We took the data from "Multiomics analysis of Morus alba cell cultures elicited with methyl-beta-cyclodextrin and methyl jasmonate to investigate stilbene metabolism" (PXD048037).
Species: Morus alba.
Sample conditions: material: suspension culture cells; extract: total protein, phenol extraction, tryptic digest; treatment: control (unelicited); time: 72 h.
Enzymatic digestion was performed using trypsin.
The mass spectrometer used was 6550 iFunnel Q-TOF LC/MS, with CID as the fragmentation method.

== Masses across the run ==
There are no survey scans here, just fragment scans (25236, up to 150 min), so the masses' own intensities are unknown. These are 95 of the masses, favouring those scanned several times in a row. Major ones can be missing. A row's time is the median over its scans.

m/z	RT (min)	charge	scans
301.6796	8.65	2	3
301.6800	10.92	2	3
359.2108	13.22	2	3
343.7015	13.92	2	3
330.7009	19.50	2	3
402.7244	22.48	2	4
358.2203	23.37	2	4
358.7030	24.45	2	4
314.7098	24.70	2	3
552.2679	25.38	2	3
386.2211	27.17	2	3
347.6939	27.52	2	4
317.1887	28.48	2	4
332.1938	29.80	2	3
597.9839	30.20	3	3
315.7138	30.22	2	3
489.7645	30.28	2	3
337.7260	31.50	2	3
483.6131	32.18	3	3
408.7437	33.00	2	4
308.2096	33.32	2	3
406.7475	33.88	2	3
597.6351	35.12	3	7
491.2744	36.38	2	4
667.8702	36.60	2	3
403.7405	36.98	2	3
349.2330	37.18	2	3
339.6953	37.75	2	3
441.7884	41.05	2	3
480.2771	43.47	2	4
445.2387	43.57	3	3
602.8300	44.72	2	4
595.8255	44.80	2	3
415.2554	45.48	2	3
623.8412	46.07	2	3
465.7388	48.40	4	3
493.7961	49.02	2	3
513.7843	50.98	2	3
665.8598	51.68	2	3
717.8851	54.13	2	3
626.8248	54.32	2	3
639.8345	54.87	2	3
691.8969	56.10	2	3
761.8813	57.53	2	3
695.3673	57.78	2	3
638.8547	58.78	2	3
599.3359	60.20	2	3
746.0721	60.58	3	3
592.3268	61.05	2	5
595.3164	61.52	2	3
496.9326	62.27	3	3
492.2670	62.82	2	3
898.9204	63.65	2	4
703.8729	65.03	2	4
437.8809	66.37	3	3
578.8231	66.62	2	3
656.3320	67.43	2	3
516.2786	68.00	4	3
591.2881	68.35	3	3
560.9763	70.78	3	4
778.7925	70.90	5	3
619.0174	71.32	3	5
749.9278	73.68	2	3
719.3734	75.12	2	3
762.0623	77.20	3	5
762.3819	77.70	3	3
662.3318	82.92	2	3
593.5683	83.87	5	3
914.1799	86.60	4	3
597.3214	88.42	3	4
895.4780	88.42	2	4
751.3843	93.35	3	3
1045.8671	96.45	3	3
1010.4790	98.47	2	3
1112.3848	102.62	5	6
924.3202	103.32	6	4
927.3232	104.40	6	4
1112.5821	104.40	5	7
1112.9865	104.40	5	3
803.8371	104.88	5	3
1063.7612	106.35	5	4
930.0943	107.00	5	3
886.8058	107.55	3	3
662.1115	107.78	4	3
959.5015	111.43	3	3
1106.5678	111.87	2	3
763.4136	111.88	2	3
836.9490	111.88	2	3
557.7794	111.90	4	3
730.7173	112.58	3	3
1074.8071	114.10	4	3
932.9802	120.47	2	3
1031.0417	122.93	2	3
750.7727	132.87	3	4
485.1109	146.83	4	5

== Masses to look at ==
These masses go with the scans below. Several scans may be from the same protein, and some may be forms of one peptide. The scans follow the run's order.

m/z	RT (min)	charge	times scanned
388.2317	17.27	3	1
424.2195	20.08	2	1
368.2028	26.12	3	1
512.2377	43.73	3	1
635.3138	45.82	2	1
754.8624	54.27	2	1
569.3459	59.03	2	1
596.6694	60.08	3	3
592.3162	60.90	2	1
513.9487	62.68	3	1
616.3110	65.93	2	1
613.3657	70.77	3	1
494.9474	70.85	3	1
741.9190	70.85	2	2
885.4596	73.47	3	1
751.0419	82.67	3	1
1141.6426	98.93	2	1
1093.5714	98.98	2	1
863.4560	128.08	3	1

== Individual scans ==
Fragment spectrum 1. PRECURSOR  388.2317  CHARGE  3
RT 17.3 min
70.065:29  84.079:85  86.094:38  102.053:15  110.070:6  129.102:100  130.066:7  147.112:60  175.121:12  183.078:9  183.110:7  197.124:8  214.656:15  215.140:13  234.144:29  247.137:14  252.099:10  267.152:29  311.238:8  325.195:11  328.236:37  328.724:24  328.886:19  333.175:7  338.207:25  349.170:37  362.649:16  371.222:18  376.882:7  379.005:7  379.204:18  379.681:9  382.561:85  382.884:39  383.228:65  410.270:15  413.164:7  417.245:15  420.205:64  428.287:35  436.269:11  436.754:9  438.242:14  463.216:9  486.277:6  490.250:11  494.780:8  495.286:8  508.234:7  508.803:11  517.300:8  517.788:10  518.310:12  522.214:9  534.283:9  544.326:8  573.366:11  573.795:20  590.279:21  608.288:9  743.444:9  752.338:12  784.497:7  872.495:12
Peak labels: {"70.065": "imm P", "86.094": "imm L/I", "129.102": "y_1-H2O", "147.112": "y_1", "379.204": "b_3", "382.561": "prec-NH3(3+)", "428.287": "y_4", "436.269": "y_8(2+)", "508.234": "b_4", "517.788": "y_9(2+)", "590.279": "b_5-NH3", "784.497": "y_7"}
Proposed sequence: KYSEVKPALK
Chance of being right: 0.95
Source protein: a variant or close relative of 5-methyltetrahydropteroyltriglutamate--homocysteine S-methyltransferase (L484_009365, W9R640, Morus notabilis)

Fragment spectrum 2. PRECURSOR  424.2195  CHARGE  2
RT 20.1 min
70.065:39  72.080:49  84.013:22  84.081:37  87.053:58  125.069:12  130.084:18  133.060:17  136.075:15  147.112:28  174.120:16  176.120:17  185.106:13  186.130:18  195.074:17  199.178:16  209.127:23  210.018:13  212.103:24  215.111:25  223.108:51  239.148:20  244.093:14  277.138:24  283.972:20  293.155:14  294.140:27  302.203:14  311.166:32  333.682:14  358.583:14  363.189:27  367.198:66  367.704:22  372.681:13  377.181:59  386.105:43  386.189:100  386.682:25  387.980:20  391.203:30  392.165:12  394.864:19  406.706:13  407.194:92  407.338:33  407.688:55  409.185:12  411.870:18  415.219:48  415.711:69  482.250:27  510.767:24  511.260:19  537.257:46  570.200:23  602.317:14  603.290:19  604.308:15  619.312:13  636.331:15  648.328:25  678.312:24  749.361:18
Peak labels: {"70.065": "imm P", "72.080": "imm V", "84.081": "imm K-NH3", "87.053": "a_2", "130.084": "y_1-NH3", "147.112": "y_1", "212.103": "b_3", "244.093": "internal-GEG", "293.155": "b_4-H2O", "311.166": "b_4", "367.198": "y_7(2+)", "415.219": "prec-H2O(2+)", "415.711": "prec-NH3(2+)", "537.257": "y_5", "619.312": "y_6-NH3", "636.331": "y_6"}
Proposed sequence: GGPVFGEGK
Chance of being right: 0.50
Also possible: NPVFNEK [0.05]
Different peptides fit this precursor.

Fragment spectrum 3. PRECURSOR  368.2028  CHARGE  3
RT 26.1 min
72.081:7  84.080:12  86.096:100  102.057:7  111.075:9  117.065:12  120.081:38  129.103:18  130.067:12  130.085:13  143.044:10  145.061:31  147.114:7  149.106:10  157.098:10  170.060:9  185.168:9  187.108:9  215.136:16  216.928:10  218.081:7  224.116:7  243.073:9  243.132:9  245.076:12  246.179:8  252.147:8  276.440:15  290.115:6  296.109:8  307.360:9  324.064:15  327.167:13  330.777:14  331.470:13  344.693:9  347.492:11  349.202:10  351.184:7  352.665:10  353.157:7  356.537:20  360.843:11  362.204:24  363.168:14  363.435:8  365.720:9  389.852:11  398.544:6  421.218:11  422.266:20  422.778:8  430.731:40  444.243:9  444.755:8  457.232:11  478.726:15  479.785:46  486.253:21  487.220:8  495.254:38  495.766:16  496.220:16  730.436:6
Peak labels: {"72.081": "imm V", "84.080": "imm K-NH3", "86.096": "imm L/I", "129.103": "y_1-H2O", "130.085": "y_1-NH3", "147.114": "y_1", "215.136": "a_2", "243.132": "b_2", "362.204": "prec-H2O(3+)", "430.731": "y_7(2+)", "486.253": "y_8-H2O(2+)", "495.254": "y_8(2+)"}
Proposed sequence: IEDEVEKLK
Chance of being right: 0.75
Source protein: protein disulfide-isomerase (L484_001906, W9R6P5, Morus notabilis), if the peptide is right

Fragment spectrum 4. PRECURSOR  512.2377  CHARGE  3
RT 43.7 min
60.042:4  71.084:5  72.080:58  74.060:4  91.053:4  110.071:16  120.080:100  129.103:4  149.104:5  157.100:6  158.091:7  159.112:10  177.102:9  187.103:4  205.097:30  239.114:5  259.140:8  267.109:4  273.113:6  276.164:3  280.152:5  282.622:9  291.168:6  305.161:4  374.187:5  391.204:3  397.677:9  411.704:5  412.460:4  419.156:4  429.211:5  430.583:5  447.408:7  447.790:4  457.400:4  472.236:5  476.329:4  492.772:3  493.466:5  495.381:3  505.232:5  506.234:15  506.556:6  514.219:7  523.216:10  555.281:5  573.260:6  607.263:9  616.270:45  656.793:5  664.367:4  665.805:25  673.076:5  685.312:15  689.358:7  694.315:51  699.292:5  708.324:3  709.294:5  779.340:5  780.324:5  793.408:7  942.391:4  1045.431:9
Peak labels: {"72.080": "imm V", "74.060": "imm T", "110.071": "imm H", "120.080": "imm F", "158.091": "y_1-NH3", "177.102": "a_2", "205.097": "b_2", "239.114": "internal-HT", "267.109": "internal-EH", "429.211": "b_8(2+)", "506.234": "prec-H2O(3+)", "506.556": "prec-NH3(3+)", "514.219": "y_8-H2O(2+)", "523.216": "y_8(2+)", "607.263": "y_10-H2O(2+)", "616.270": "y_10(2+)", "665.805": "y_11(2+)", "685.312": "y_12-H2O(2+)", "694.315": "y_12(2+)", "1045.431": "y_8"}
Proposed sequence: FGVSVEHTDSWDR
Chance of being right: 0.99
Source protein: 3-phosphoshikimate 1-carboxyvinyltransferase (L484_025581, W9RXC5, Morus notabilis)

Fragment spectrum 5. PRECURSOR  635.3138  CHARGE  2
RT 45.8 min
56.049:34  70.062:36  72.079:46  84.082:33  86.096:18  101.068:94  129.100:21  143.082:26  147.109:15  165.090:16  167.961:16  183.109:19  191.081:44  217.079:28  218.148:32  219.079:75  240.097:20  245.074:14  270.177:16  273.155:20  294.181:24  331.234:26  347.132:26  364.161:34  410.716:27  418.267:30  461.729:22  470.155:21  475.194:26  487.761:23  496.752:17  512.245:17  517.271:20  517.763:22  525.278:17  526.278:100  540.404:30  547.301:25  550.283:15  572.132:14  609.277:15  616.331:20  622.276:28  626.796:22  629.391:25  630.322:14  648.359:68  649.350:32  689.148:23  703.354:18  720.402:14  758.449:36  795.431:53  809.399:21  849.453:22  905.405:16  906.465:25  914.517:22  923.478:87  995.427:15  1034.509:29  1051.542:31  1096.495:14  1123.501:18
Peak labels: {"84.082": "imm K-NH3", "86.096": "imm L/I", "129.100": "y_1-H2O", "218.148": "y_2", "219.079": "b_2", "331.234": "y_3", "347.132": "b_3", "418.267": "y_4", "475.194": "b_4", "517.271": "y_9-H2O(2+)", "517.763": "y_9-NH3(2+)", "526.278": "y_9(2+)", "547.301": "y_5", "622.276": "b_5", "626.796": "prec-NH3(2+)", "648.359": "y_6", "795.431": "y_7", "906.465": "y_8-NH3", "923.478": "y_8", "1034.509": "y_9-NH3", "1051.542": "y_9", "1123.501": "b_10"}
Proposed sequence: SMQQFTESLAK
Chance of being right: 0.99
Source protein: C2 domain-containing protein (L484_009515, W9RCA0, Morus notabilis)

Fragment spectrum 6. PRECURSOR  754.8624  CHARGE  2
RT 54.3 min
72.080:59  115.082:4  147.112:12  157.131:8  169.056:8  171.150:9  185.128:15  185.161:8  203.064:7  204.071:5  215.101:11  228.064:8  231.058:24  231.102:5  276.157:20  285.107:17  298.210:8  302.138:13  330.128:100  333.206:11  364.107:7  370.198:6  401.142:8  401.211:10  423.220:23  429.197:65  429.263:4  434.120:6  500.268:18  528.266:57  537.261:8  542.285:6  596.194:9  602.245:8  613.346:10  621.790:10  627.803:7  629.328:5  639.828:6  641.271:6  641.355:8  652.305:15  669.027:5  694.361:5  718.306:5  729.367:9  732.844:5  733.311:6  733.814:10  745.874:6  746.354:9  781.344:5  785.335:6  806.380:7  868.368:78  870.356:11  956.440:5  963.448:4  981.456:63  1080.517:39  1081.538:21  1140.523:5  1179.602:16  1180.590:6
Peak labels: {"72.080": "imm V", "147.112": "y_1", "203.064": "a_2", "215.101": "internal-DV", "231.058": "b_2", "276.157": "y_2", "298.210": "internal-VVV", "302.138": "a_3", "330.128": "b_3", "423.220": "y_3", "429.197": "b_4", "500.268": "a_5", "528.266": "b_5", "537.261": "y_4", "639.828": "y_11(2+)", "641.355": "b_6", "652.305": "y_5", "746.354": "prec-NH3(2+)", "781.344": "y_6", "868.368": "y_7", "963.448": "y_8-H2O", "981.456": "y_8", "1080.517": "y_9", "1179.602": "y_10"}
Proposed sequence: DDVVVLSEDNFEK
Chance of being right: 0.99
Source protein: protein disulfide-isomerase (L484_001906, W9R6P5, Morus notabilis)

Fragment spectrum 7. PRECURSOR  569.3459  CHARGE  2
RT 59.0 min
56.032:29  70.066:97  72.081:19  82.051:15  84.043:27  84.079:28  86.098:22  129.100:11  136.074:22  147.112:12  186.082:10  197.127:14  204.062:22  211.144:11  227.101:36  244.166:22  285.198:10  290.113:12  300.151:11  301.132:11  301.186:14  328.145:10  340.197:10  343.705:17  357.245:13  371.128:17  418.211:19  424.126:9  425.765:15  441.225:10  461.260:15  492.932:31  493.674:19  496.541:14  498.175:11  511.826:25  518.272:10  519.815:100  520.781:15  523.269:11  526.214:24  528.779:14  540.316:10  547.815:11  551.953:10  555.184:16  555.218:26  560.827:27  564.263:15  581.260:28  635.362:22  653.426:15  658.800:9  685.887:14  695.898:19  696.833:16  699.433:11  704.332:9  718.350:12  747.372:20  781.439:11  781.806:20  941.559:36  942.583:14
Peak labels: {"70.066": "imm P", "72.081": "imm V", "84.043": "imm E-H2O", "84.079": "imm K-NH3", "86.098": "imm L/I", "129.100": "y_1-H2O", "147.112": "y_1", "197.127": "b_2", "357.245": "y_3", "519.815": "y_9(2+)", "560.827": "prec-NH3(2+)", "635.362": "b_6-H2O", "699.433": "y_6", "781.439": "b_7", "941.559": "y_8"}
Proposed sequence: VPEITLQPIK
Chance of being right: 0.98
Source protein: 3-phosphoshikimate 1-carboxyvinyltransferase (L484_025581, W9RXC5, Morus notabilis)

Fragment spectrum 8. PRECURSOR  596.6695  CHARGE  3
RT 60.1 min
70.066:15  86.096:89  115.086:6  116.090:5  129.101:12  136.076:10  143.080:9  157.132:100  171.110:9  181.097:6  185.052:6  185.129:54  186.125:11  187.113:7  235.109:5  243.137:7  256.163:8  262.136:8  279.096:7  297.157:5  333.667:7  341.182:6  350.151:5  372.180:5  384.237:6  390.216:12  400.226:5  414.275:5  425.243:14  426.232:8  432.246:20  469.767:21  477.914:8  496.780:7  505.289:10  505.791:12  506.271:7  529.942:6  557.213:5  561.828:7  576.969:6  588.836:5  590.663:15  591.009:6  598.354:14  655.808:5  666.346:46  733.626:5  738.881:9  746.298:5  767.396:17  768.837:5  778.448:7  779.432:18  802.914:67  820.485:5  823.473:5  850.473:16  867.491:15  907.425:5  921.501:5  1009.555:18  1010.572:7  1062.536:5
Peak labels: -
Proposed sequence: no confident match

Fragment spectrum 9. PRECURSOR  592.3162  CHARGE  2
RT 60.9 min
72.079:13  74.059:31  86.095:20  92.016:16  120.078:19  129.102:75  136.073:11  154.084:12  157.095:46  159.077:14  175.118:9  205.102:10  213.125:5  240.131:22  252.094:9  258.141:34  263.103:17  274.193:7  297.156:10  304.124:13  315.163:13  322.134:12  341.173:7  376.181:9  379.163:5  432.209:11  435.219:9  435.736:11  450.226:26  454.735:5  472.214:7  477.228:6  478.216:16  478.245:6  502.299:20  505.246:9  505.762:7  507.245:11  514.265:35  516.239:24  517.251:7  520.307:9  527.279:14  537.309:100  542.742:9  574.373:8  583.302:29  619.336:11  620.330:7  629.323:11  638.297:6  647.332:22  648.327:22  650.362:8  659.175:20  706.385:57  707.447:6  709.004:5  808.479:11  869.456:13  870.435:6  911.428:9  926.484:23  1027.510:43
Peak labels: {"72.079": "imm V", "74.059": "imm T", "86.095": "imm L/I", "120.078": "imm F", "129.102": "a_2", "136.073": "imm Y", "157.095": "b_2", "159.077": "internal-TG", "175.118": "y_1", "240.131": "b_3-H2O", "258.141": "b_3", "263.103": "internal-FD", "274.193": "y_2", "297.156": "b_4-H2O", "315.163": "b_4", "379.163": "internal-TGYG", "454.735": "y_8-H2O(2+)", "502.299": "y_4", "514.265": "y_9(2+)", "517.251": "b_6-H2O", "583.302": "prec-H2O(2+)", "706.385": "y_6", "869.456": "y_7", "926.484": "y_8", "1027.510": "y_9"}
Proposed sequence: GVTGYGFDLVR
Chance of being right: 0.90
Source protein: 5-methyltetrahydropteroyltriglutamate--homocysteine S-methyltransferase (L484_009365, W9R640, Morus notabilis)

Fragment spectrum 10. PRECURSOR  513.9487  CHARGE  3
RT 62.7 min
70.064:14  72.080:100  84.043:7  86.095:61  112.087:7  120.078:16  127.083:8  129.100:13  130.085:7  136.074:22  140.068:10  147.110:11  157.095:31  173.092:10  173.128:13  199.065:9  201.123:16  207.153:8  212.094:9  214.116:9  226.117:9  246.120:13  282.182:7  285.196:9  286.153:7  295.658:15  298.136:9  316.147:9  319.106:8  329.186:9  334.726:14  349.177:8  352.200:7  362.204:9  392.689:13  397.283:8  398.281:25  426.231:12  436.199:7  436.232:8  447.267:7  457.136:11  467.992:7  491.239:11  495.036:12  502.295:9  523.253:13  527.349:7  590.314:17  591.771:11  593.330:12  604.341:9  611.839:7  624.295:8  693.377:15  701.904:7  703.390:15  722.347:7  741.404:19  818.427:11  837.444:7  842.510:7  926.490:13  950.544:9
Peak labels: {"72.080": "imm V", "84.043": "imm E-H2O", "86.095": "imm L/I", "129.100": "y_1-H2O", "130.085": "y_1-NH3", "147.110": "y_1", "173.128": "a_2", "201.123": "b_2", "295.658": "y_5(2+)", "352.200": "y_6(2+)", "491.239": "y_4", "590.314": "y_5", "703.390": "y_6", "818.427": "y_7", "837.444": "b_8", "950.544": "b_9"}
Proposed sequence: SLLHTAVDLVNETK
Chance of being right: 0.55
Source protein: 5-methyltetrahydropteroyltriglutamate--homocysteine S-methyltransferase (L484_009365, W9R640, Morus notabilis), if the peptide is right

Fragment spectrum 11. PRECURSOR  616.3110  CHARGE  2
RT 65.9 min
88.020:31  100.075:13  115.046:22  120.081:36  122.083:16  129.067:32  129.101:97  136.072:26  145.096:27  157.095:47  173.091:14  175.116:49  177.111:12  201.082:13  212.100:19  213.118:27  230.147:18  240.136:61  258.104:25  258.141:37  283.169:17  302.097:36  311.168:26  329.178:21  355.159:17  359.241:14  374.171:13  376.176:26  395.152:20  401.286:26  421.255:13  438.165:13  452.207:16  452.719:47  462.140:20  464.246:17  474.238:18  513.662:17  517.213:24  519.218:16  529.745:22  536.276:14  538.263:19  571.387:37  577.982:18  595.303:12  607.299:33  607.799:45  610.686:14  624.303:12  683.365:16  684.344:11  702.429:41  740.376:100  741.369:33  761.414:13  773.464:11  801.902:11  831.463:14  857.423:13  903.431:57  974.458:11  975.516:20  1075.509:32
Peak labels: {"120.081": "imm F", "129.101": "a_2", "136.072": "imm Y", "145.096": "internal-TA-CO", "157.095": "b_2", "173.091": "internal-TA", "175.116": "y_1", "230.147": "a_3", "240.136": "b_3-H2O", "258.141": "b_3", "311.168": "b_4-H2O", "329.178": "b_4", "421.255": "y_3", "474.238": "b_5-H2O", "529.745": "y_9-NH3(2+)", "536.276": "y_4", "538.263": "y_9(2+)", "607.299": "prec-H2O(2+)", "607.799": "prec-NH3(2+)", "683.365": "y_5", "740.376": "y_6", "903.431": "y_7", "974.458": "y_8", "1075.509": "y_9"}
Proposed sequence: GVTAYGFDFVR
Chance of being right: 0.99
Source protein: a variant or close relative of 5-methyltetrahydropteroyltriglutamate--homocysteine S-methyltransferase (L484_009365, W9R640, Morus notabilis)

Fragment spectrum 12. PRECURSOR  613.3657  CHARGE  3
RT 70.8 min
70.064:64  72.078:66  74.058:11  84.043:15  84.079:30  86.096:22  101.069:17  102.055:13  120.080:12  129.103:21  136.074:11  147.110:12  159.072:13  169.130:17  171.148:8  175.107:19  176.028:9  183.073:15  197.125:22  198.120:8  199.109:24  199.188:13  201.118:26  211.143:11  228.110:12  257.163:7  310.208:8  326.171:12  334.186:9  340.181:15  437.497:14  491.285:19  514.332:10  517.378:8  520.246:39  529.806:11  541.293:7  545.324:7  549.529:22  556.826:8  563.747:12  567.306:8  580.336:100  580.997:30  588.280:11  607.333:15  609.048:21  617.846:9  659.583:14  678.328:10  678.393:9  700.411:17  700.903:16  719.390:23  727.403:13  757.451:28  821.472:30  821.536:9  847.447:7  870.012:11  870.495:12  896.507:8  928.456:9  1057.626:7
Against scan 7, the neutral mass is about 700.40 Da heavier. Shared peaks include that scan's b_2 and y_1. Moved by the same mass, divided by the ion's charge: scan 7's y_3 to 1057.626 (y_10 here), y_9(2+) to 870.012 (y_16(2+) here).
Peak labels: {"70.064": "imm P", "72.078": "imm V", "84.043": "imm E-H2O", "84.079": "imm K-NH3", "86.096": "imm L/I", "101.069": "imm Q", "102.055": "imm E", "129.103": "y_1-H2O", "147.110": "y_1", "169.130": "a_2", "197.125": "b_2", "326.171": "b_3", "491.285": "y_5", "580.336": "y_16(3+)", "617.846": "b_11(2+)", "700.411": "y_13(2+)", "719.390": "y_7", "821.472": "y_15(2+)", "870.012": "y_16(2+)", "1057.626": "y_10"}
Proposed sequence: VPEITLQPIKDISGTVK
Chance of being right: 0.90
Source protein: 3-phosphoshikimate 1-carboxyvinyltransferase (L484_025581, W9RXC5, Morus notabilis)

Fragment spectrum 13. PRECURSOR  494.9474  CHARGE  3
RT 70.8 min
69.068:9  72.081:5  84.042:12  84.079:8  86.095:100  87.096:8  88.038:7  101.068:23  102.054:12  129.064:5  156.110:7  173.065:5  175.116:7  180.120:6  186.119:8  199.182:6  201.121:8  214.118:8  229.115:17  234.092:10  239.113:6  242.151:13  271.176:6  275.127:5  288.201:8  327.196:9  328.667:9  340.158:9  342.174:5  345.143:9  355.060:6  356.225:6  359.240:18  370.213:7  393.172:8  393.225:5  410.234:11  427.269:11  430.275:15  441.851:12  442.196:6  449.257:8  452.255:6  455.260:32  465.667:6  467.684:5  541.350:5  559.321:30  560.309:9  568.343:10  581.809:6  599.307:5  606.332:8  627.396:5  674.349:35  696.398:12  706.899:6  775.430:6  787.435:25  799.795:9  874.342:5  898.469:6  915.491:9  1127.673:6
Peak labels: {"72.081": "imm V", "86.095": "imm L/I", "88.038": "imm D", "102.054": "imm E", "129.064": "b_2", "175.116": "y_1", "180.120": "y_3(2+)", "214.118": "internal-NV", "242.151": "b_3", "271.176": "y_2-NH3", "288.201": "y_2", "328.667": "y_6-H2O(2+)", "359.240": "y_3", "430.275": "y_4", "455.260": "b_5", "559.321": "y_5", "568.343": "b_6", "674.349": "y_6", "696.398": "b_7", "787.435": "y_7", "898.469": "y_8-NH3", "915.491": "y_8"}
Proposed sequence: AGINVIQIDEAALR
Chance of being right: 0.99
Source protein: a variant or close relative of 5-methyltetrahydropteroyltriglutamate--homocysteine S-methyltransferase (L484_009365, W9R640, Morus notabilis)

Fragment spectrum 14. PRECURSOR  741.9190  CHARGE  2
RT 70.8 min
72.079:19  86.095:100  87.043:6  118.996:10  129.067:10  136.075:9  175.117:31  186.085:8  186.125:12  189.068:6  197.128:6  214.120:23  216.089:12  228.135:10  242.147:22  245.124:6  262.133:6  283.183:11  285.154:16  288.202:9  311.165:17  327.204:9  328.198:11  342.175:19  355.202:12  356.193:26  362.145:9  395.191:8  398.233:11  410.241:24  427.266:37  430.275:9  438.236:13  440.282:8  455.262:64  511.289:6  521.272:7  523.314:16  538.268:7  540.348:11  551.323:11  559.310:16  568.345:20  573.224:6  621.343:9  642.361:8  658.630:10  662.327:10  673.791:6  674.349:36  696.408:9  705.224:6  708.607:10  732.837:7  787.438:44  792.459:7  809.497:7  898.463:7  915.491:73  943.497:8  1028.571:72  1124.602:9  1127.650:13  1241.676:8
The same neutral mass as scan 13, in a different charge state and at about the same time. Shared peaks include scan 13's b_7, y_1, y_2, y_4, y_5, y_6, y_7 and y_8.
Peak labels: {"72.079": "imm V", "86.095": "imm L/I", "129.067": "b_2", "175.117": "y_1", "186.125": "internal-NV-CO", "214.120": "internal-NV", "228.135": "internal-IN", "242.147": "b_3", "285.154": "internal-GIN", "288.202": "y_2", "327.204": "internal-INV", "328.198": "a_4", "356.193": "b_4", "427.266": "a_5", "430.275": "y_4", "438.236": "b_5-NH3", "455.262": "b_5", "540.348": "a_6", "551.323": "b_6-NH3", "559.310": "y_5", "568.345": "b_6", "621.343": "y_11(2+)", "674.349": "y_6", "696.408": "b_7", "787.438": "y_7", "792.459": "b_8-NH3", "809.497": "b_8", "898.463": "y_8-NH3", "915.491": "y_8", "1028.571": "y_9", "1124.602": "b_11", "1127.650": "y_10", "1241.676": "y_11"}
Proposed sequence: AGINVIQIDEAALR
Chance of being right: 0.99
Source protein: a variant or close relative of 5-methyltetrahydropteroyltriglutamate--homocysteine S-methyltransferase (L484_009365, W9R640, Morus notabilis)

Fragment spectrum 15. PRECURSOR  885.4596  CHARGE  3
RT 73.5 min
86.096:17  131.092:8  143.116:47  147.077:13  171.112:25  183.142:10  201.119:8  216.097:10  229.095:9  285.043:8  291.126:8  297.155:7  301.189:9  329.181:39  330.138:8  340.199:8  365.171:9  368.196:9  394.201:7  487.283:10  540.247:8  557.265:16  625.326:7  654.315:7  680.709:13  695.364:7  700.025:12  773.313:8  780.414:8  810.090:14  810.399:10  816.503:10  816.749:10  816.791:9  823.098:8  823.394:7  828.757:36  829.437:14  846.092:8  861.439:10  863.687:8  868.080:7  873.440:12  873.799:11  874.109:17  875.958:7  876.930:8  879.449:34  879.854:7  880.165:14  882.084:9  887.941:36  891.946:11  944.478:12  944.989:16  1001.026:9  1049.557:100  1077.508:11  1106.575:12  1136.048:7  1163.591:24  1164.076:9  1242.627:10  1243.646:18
Peak labels: {"86.096": "imm L/I", "143.116": "a_2", "171.112": "b_2", "216.097": "internal-GTG", "329.181": "b_4", "330.138": "internal-TGGN", "368.196": "b_5-H2O", "487.283": "y_9(2+)", "540.247": "b_7-NH3", "557.265": "b_7", "654.315": "b_8", "695.364": "y_13(2+)", "828.757": "y_25(3+)", "879.449": "prec-H2O(3+)", "887.941": "y_17(2+)", "944.478": "y_18(2+)", "1001.026": "y_19(2+)", "1049.557": "y_20(2+)", "1106.575": "y_21(2+)", "1163.591": "y_23(2+)", "1242.627": "y_25(2+)"}
Proposed sequence: GLGTGGNPLLGEQAAEESKDTIANALK
Chance of being right: 0.90
Source protein: Cell division protein FtsZ-1-like protein (L484_014029, W9RBJ2, Morus notabilis)

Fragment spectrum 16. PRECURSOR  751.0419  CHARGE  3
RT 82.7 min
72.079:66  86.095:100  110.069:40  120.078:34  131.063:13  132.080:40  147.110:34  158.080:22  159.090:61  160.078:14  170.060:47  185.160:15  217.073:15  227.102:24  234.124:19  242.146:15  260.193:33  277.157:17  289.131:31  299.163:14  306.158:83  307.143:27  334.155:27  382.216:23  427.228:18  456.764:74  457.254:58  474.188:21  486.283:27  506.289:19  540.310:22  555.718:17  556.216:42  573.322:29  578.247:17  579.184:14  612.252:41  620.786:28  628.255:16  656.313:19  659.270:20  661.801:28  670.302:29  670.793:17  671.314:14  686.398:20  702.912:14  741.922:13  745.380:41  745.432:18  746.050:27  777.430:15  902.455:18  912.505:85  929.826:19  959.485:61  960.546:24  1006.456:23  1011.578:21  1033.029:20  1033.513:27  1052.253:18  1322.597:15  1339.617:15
Peak labels: {"72.079": "imm V", "86.095": "imm L/I", "110.069": "imm H", "159.090": "imm W", "227.102": "internal-PE", "260.193": "y_2", "277.157": "internal-YI", "306.158": "a_2", "334.155": "b_2", "456.764": "y_8(2+)", "474.188": "b_7-NH3(2+)", "486.283": "y_4", "506.289": "y_9(2+)", "555.718": "b_8-NH3(2+)", "573.322": "y_5", "612.252": "b_9-NH3(2+)", "620.786": "b_9(2+)", "661.801": "b_10-NH3(2+)", "670.302": "b_10(2+)", "686.398": "y_6", "745.380": "prec-NH3(3+)", "912.505": "y_8", "959.485": "y_16(2+)", "1011.578": "y_9", "1033.029": "y_17(2+)", "1322.597": "b_10-NH3", "1339.617": "b_10"}
Proposed sequence: WFDTNYHYIVPELSPEIK
Chance of being right: 0.90
Source protein: 5-methyltetrahydropteroyltriglutamate--homocysteine S-methyltransferase (L484_009365, W9R640, Morus notabilis)

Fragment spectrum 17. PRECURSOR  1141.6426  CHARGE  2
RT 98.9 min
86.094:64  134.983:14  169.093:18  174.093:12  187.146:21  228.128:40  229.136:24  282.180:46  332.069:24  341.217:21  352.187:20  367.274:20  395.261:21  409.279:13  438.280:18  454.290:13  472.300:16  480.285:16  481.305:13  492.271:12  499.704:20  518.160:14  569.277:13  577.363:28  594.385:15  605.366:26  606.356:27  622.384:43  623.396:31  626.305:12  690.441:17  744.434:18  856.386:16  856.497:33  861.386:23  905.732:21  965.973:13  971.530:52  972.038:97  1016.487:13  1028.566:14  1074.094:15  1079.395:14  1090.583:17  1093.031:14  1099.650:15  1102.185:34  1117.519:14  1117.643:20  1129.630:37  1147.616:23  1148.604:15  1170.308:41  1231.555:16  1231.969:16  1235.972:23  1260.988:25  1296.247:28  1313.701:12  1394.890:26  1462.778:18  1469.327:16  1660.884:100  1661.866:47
Peak labels: {"86.094": "imm L/I", "282.180": "internal-LPA", "341.217": "b_3", "395.261": "internal-LPAL", "438.280": "b_4", "605.366": "b_6-NH3", "622.384": "b_6", "856.497": "y_7", "971.530": "y_18(2+)", "972.038": "y_18(2+)+i", "1090.583": "y_9", "1117.643": "b_11-H2O", "1147.616": "y_10", "1462.778": "y_13", "1660.884": "y_15"}
Proposed sequence: LNLPALPTTTIGSFPQTLELR
Chance of being right: 0.90
Source protein: 5-methyltetrahydropteroyltriglutamate--homocysteine S-methyltransferase (L484_009365, W9R640, Morus notabilis)

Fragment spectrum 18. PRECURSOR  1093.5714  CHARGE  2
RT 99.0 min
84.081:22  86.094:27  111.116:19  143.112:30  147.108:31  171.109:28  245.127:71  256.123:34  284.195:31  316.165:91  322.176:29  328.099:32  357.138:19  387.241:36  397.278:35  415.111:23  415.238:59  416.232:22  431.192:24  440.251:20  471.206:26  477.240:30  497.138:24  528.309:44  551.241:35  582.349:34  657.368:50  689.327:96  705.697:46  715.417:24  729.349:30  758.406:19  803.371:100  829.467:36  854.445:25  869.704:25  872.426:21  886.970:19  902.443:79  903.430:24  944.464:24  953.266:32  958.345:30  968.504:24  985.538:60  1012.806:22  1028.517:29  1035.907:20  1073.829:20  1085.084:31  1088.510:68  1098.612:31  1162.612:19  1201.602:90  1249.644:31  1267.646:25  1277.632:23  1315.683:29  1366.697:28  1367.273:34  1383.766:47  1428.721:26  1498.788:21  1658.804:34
Peak labels: {"84.081": "imm K-NH3", "86.094": "imm L/I", "245.127": "b_2", "284.195": "internal-LAV", "316.165": "b_3", "387.241": "a_4", "397.278": "internal-LAVL", "415.238": "b_4", "477.240": "y_4", "657.368": "b_6", "689.327": "y_6", "758.406": "b_7", "803.371": "y_7", "854.445": "b_8-H2O", "902.443": "y_8", "968.504": "b_9-NH3", "985.538": "b_9", "1088.510": "y_9", "1098.612": "b_10", "1201.602": "y_10", "1383.766": "b_12", "1428.721": "y_12", "1658.804": "y_14"}
Proposed sequence: MLAVLETNILWVNPN[Deamidated]C[Carbamidomethyl]GLK
Chance of being right: 0.95
Source protein: a variant or close relative of 5-methyltetrahydropteroyltriglutamate--homocysteine S-methyltransferase (L484_009365, W9R640, Morus notabilis)

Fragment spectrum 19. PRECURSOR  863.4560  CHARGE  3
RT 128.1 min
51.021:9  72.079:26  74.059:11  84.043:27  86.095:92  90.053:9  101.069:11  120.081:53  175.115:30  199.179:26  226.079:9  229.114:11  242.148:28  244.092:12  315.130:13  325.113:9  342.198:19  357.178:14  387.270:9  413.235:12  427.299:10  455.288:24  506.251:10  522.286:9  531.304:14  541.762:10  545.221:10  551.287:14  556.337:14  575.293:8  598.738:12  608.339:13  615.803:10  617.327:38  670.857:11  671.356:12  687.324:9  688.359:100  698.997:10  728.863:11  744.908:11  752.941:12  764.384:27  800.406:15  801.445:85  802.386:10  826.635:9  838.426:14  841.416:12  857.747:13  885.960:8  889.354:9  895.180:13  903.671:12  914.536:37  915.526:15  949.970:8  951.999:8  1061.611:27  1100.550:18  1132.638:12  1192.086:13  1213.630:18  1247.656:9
Peak labels: {"72.079": "imm V", "86.095": "imm L/I", "120.081": "imm F", "199.179": "a_2", "244.092": "internal-QD", "315.130": "internal-QDA", "342.198": "b_3", "357.178": "internal-LQD", "387.270": "y_3", "455.288": "b_4", "531.304": "y_9(2+)", "556.337": "b_5", "617.327": "y_5", "671.356": "b_6", "688.359": "y_6", "744.908": "y_13(2+)", "800.406": "b_7", "801.445": "y_7", "885.960": "y_16-H2O(2+)", "914.536": "y_8", "1061.611": "y_9", "1100.550": "b_10", "1132.638": "y_10", "1213.630": "b_11", "1247.656": "y_11"}
Proposed sequence: LLDITDEQTALQDAFLLADDVLR
Chance of being right: 0.99
Source protein: Cell division protein FtsZ-1-like protein (L484_014029, W9RBJ2, Morus notabilis)

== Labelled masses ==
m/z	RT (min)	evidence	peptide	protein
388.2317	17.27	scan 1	KYSEVKPALK	a variant or close relative of 5-methyltetrahydropteroyltriglutamate--homocysteine S-methyltransferase (W9R640)
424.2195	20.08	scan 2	GGPVFGEGK (uncertain)	-
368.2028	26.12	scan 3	IEDEVEKLK (uncertain)	protein disulfide-isomerase (W9R6P5), if the peptide is right
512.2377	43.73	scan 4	FGVSVEHTDSWDR	3-phosphoshikimate 1-carboxyvinyltransferase (W9RXC5)
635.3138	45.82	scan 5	SMQQFTESLAK	C2 domain-containing protein (W9RCA0)
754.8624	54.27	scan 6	DDVVVLSEDNFEK	protein disulfide-isomerase (W9R6P5)
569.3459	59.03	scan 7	VPEITLQPIK	3-phosphoshikimate 1-carboxyvinyltransferase (W9RXC5)
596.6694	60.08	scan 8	not assigned	-
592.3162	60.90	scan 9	GVTGYGFDLVR	5-methyltetrahydropteroyltriglutamate--homocysteine S-methyltransferase (W9R640)
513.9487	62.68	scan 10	SLLHTAVDLVNETK (uncertain)	5-methyltetrahydropteroyltriglutamate--homocysteine S-methyltransferase (W9R640), if the peptide is right
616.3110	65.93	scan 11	GVTAYGFDFVR	a variant or close relative of 5-methyltetrahydropteroyltriglutamate--homocysteine S-methyltransferase (W9R640)
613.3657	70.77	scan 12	VPEITLQPIKDISGTVK	3-phosphoshikimate 1-carboxyvinyltransferase (W9RXC5)
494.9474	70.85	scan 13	AGINVIQIDEAALR	a variant or close relative of 5-methyltetrahydropteroyltriglutamate--homocysteine S-methyltransferase (W9R640)
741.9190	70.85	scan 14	AGINVIQIDEAALR	a variant or close relative of 5-methyltetrahydropteroyltriglutamate--homocysteine S-methyltransferase (W9R640)
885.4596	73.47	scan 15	GLGTGGNPLLGEQAAEESKDTIANALK	Cell division protein FtsZ-1-like protein (W9RBJ2)
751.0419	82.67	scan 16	WFDTNYHYIVPELSPEIK	5-methyltetrahydropteroyltriglutamate--homocysteine S-methyltransferase (W9R640)
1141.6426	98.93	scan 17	LNLPALPTTTIGSFPQTLELR	5-methyltetrahydropteroyltriglutamate--homocysteine S-methyltransferase (W9R640)
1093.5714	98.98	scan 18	MLAVLETNILWVNPN[Deamidated]C[Carbamidomethyl]GLK	a variant or close relative of 5-methyltetrahydropteroyltriglutamate--homocysteine S-methyltransferase (W9R640)
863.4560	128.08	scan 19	LLDITDEQTALQDAFLLADDVLR	Cell division protein FtsZ-1-like protein (W9RBJ2)

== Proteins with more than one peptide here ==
- Scans 1, 9, 11, 13, 14, 16, 17 and 18: 7 peptides of 5-methyltetrahydropteroyltriglutamate--homocysteine S-methyltransferase (L484_009365, W9R640, Morus notabilis) or of its close relatives. Scan 10 may belong here too.
- Scans 4, 7 and 12: 3 peptides of 3-phosphoshikimate 1-carboxyvinyltransferase (L484_025581, W9RXC5, Morus notabilis). These scans cover residues 83-99 and 301-313 of its 525 residues.
- Scans 15 and 19: 2 peptides of Cell division protein FtsZ-1-like protein (L484_014029, W9RBJ2, Morus notabilis). These scans cover residues 121-147 and 227-249 of its 423 residues.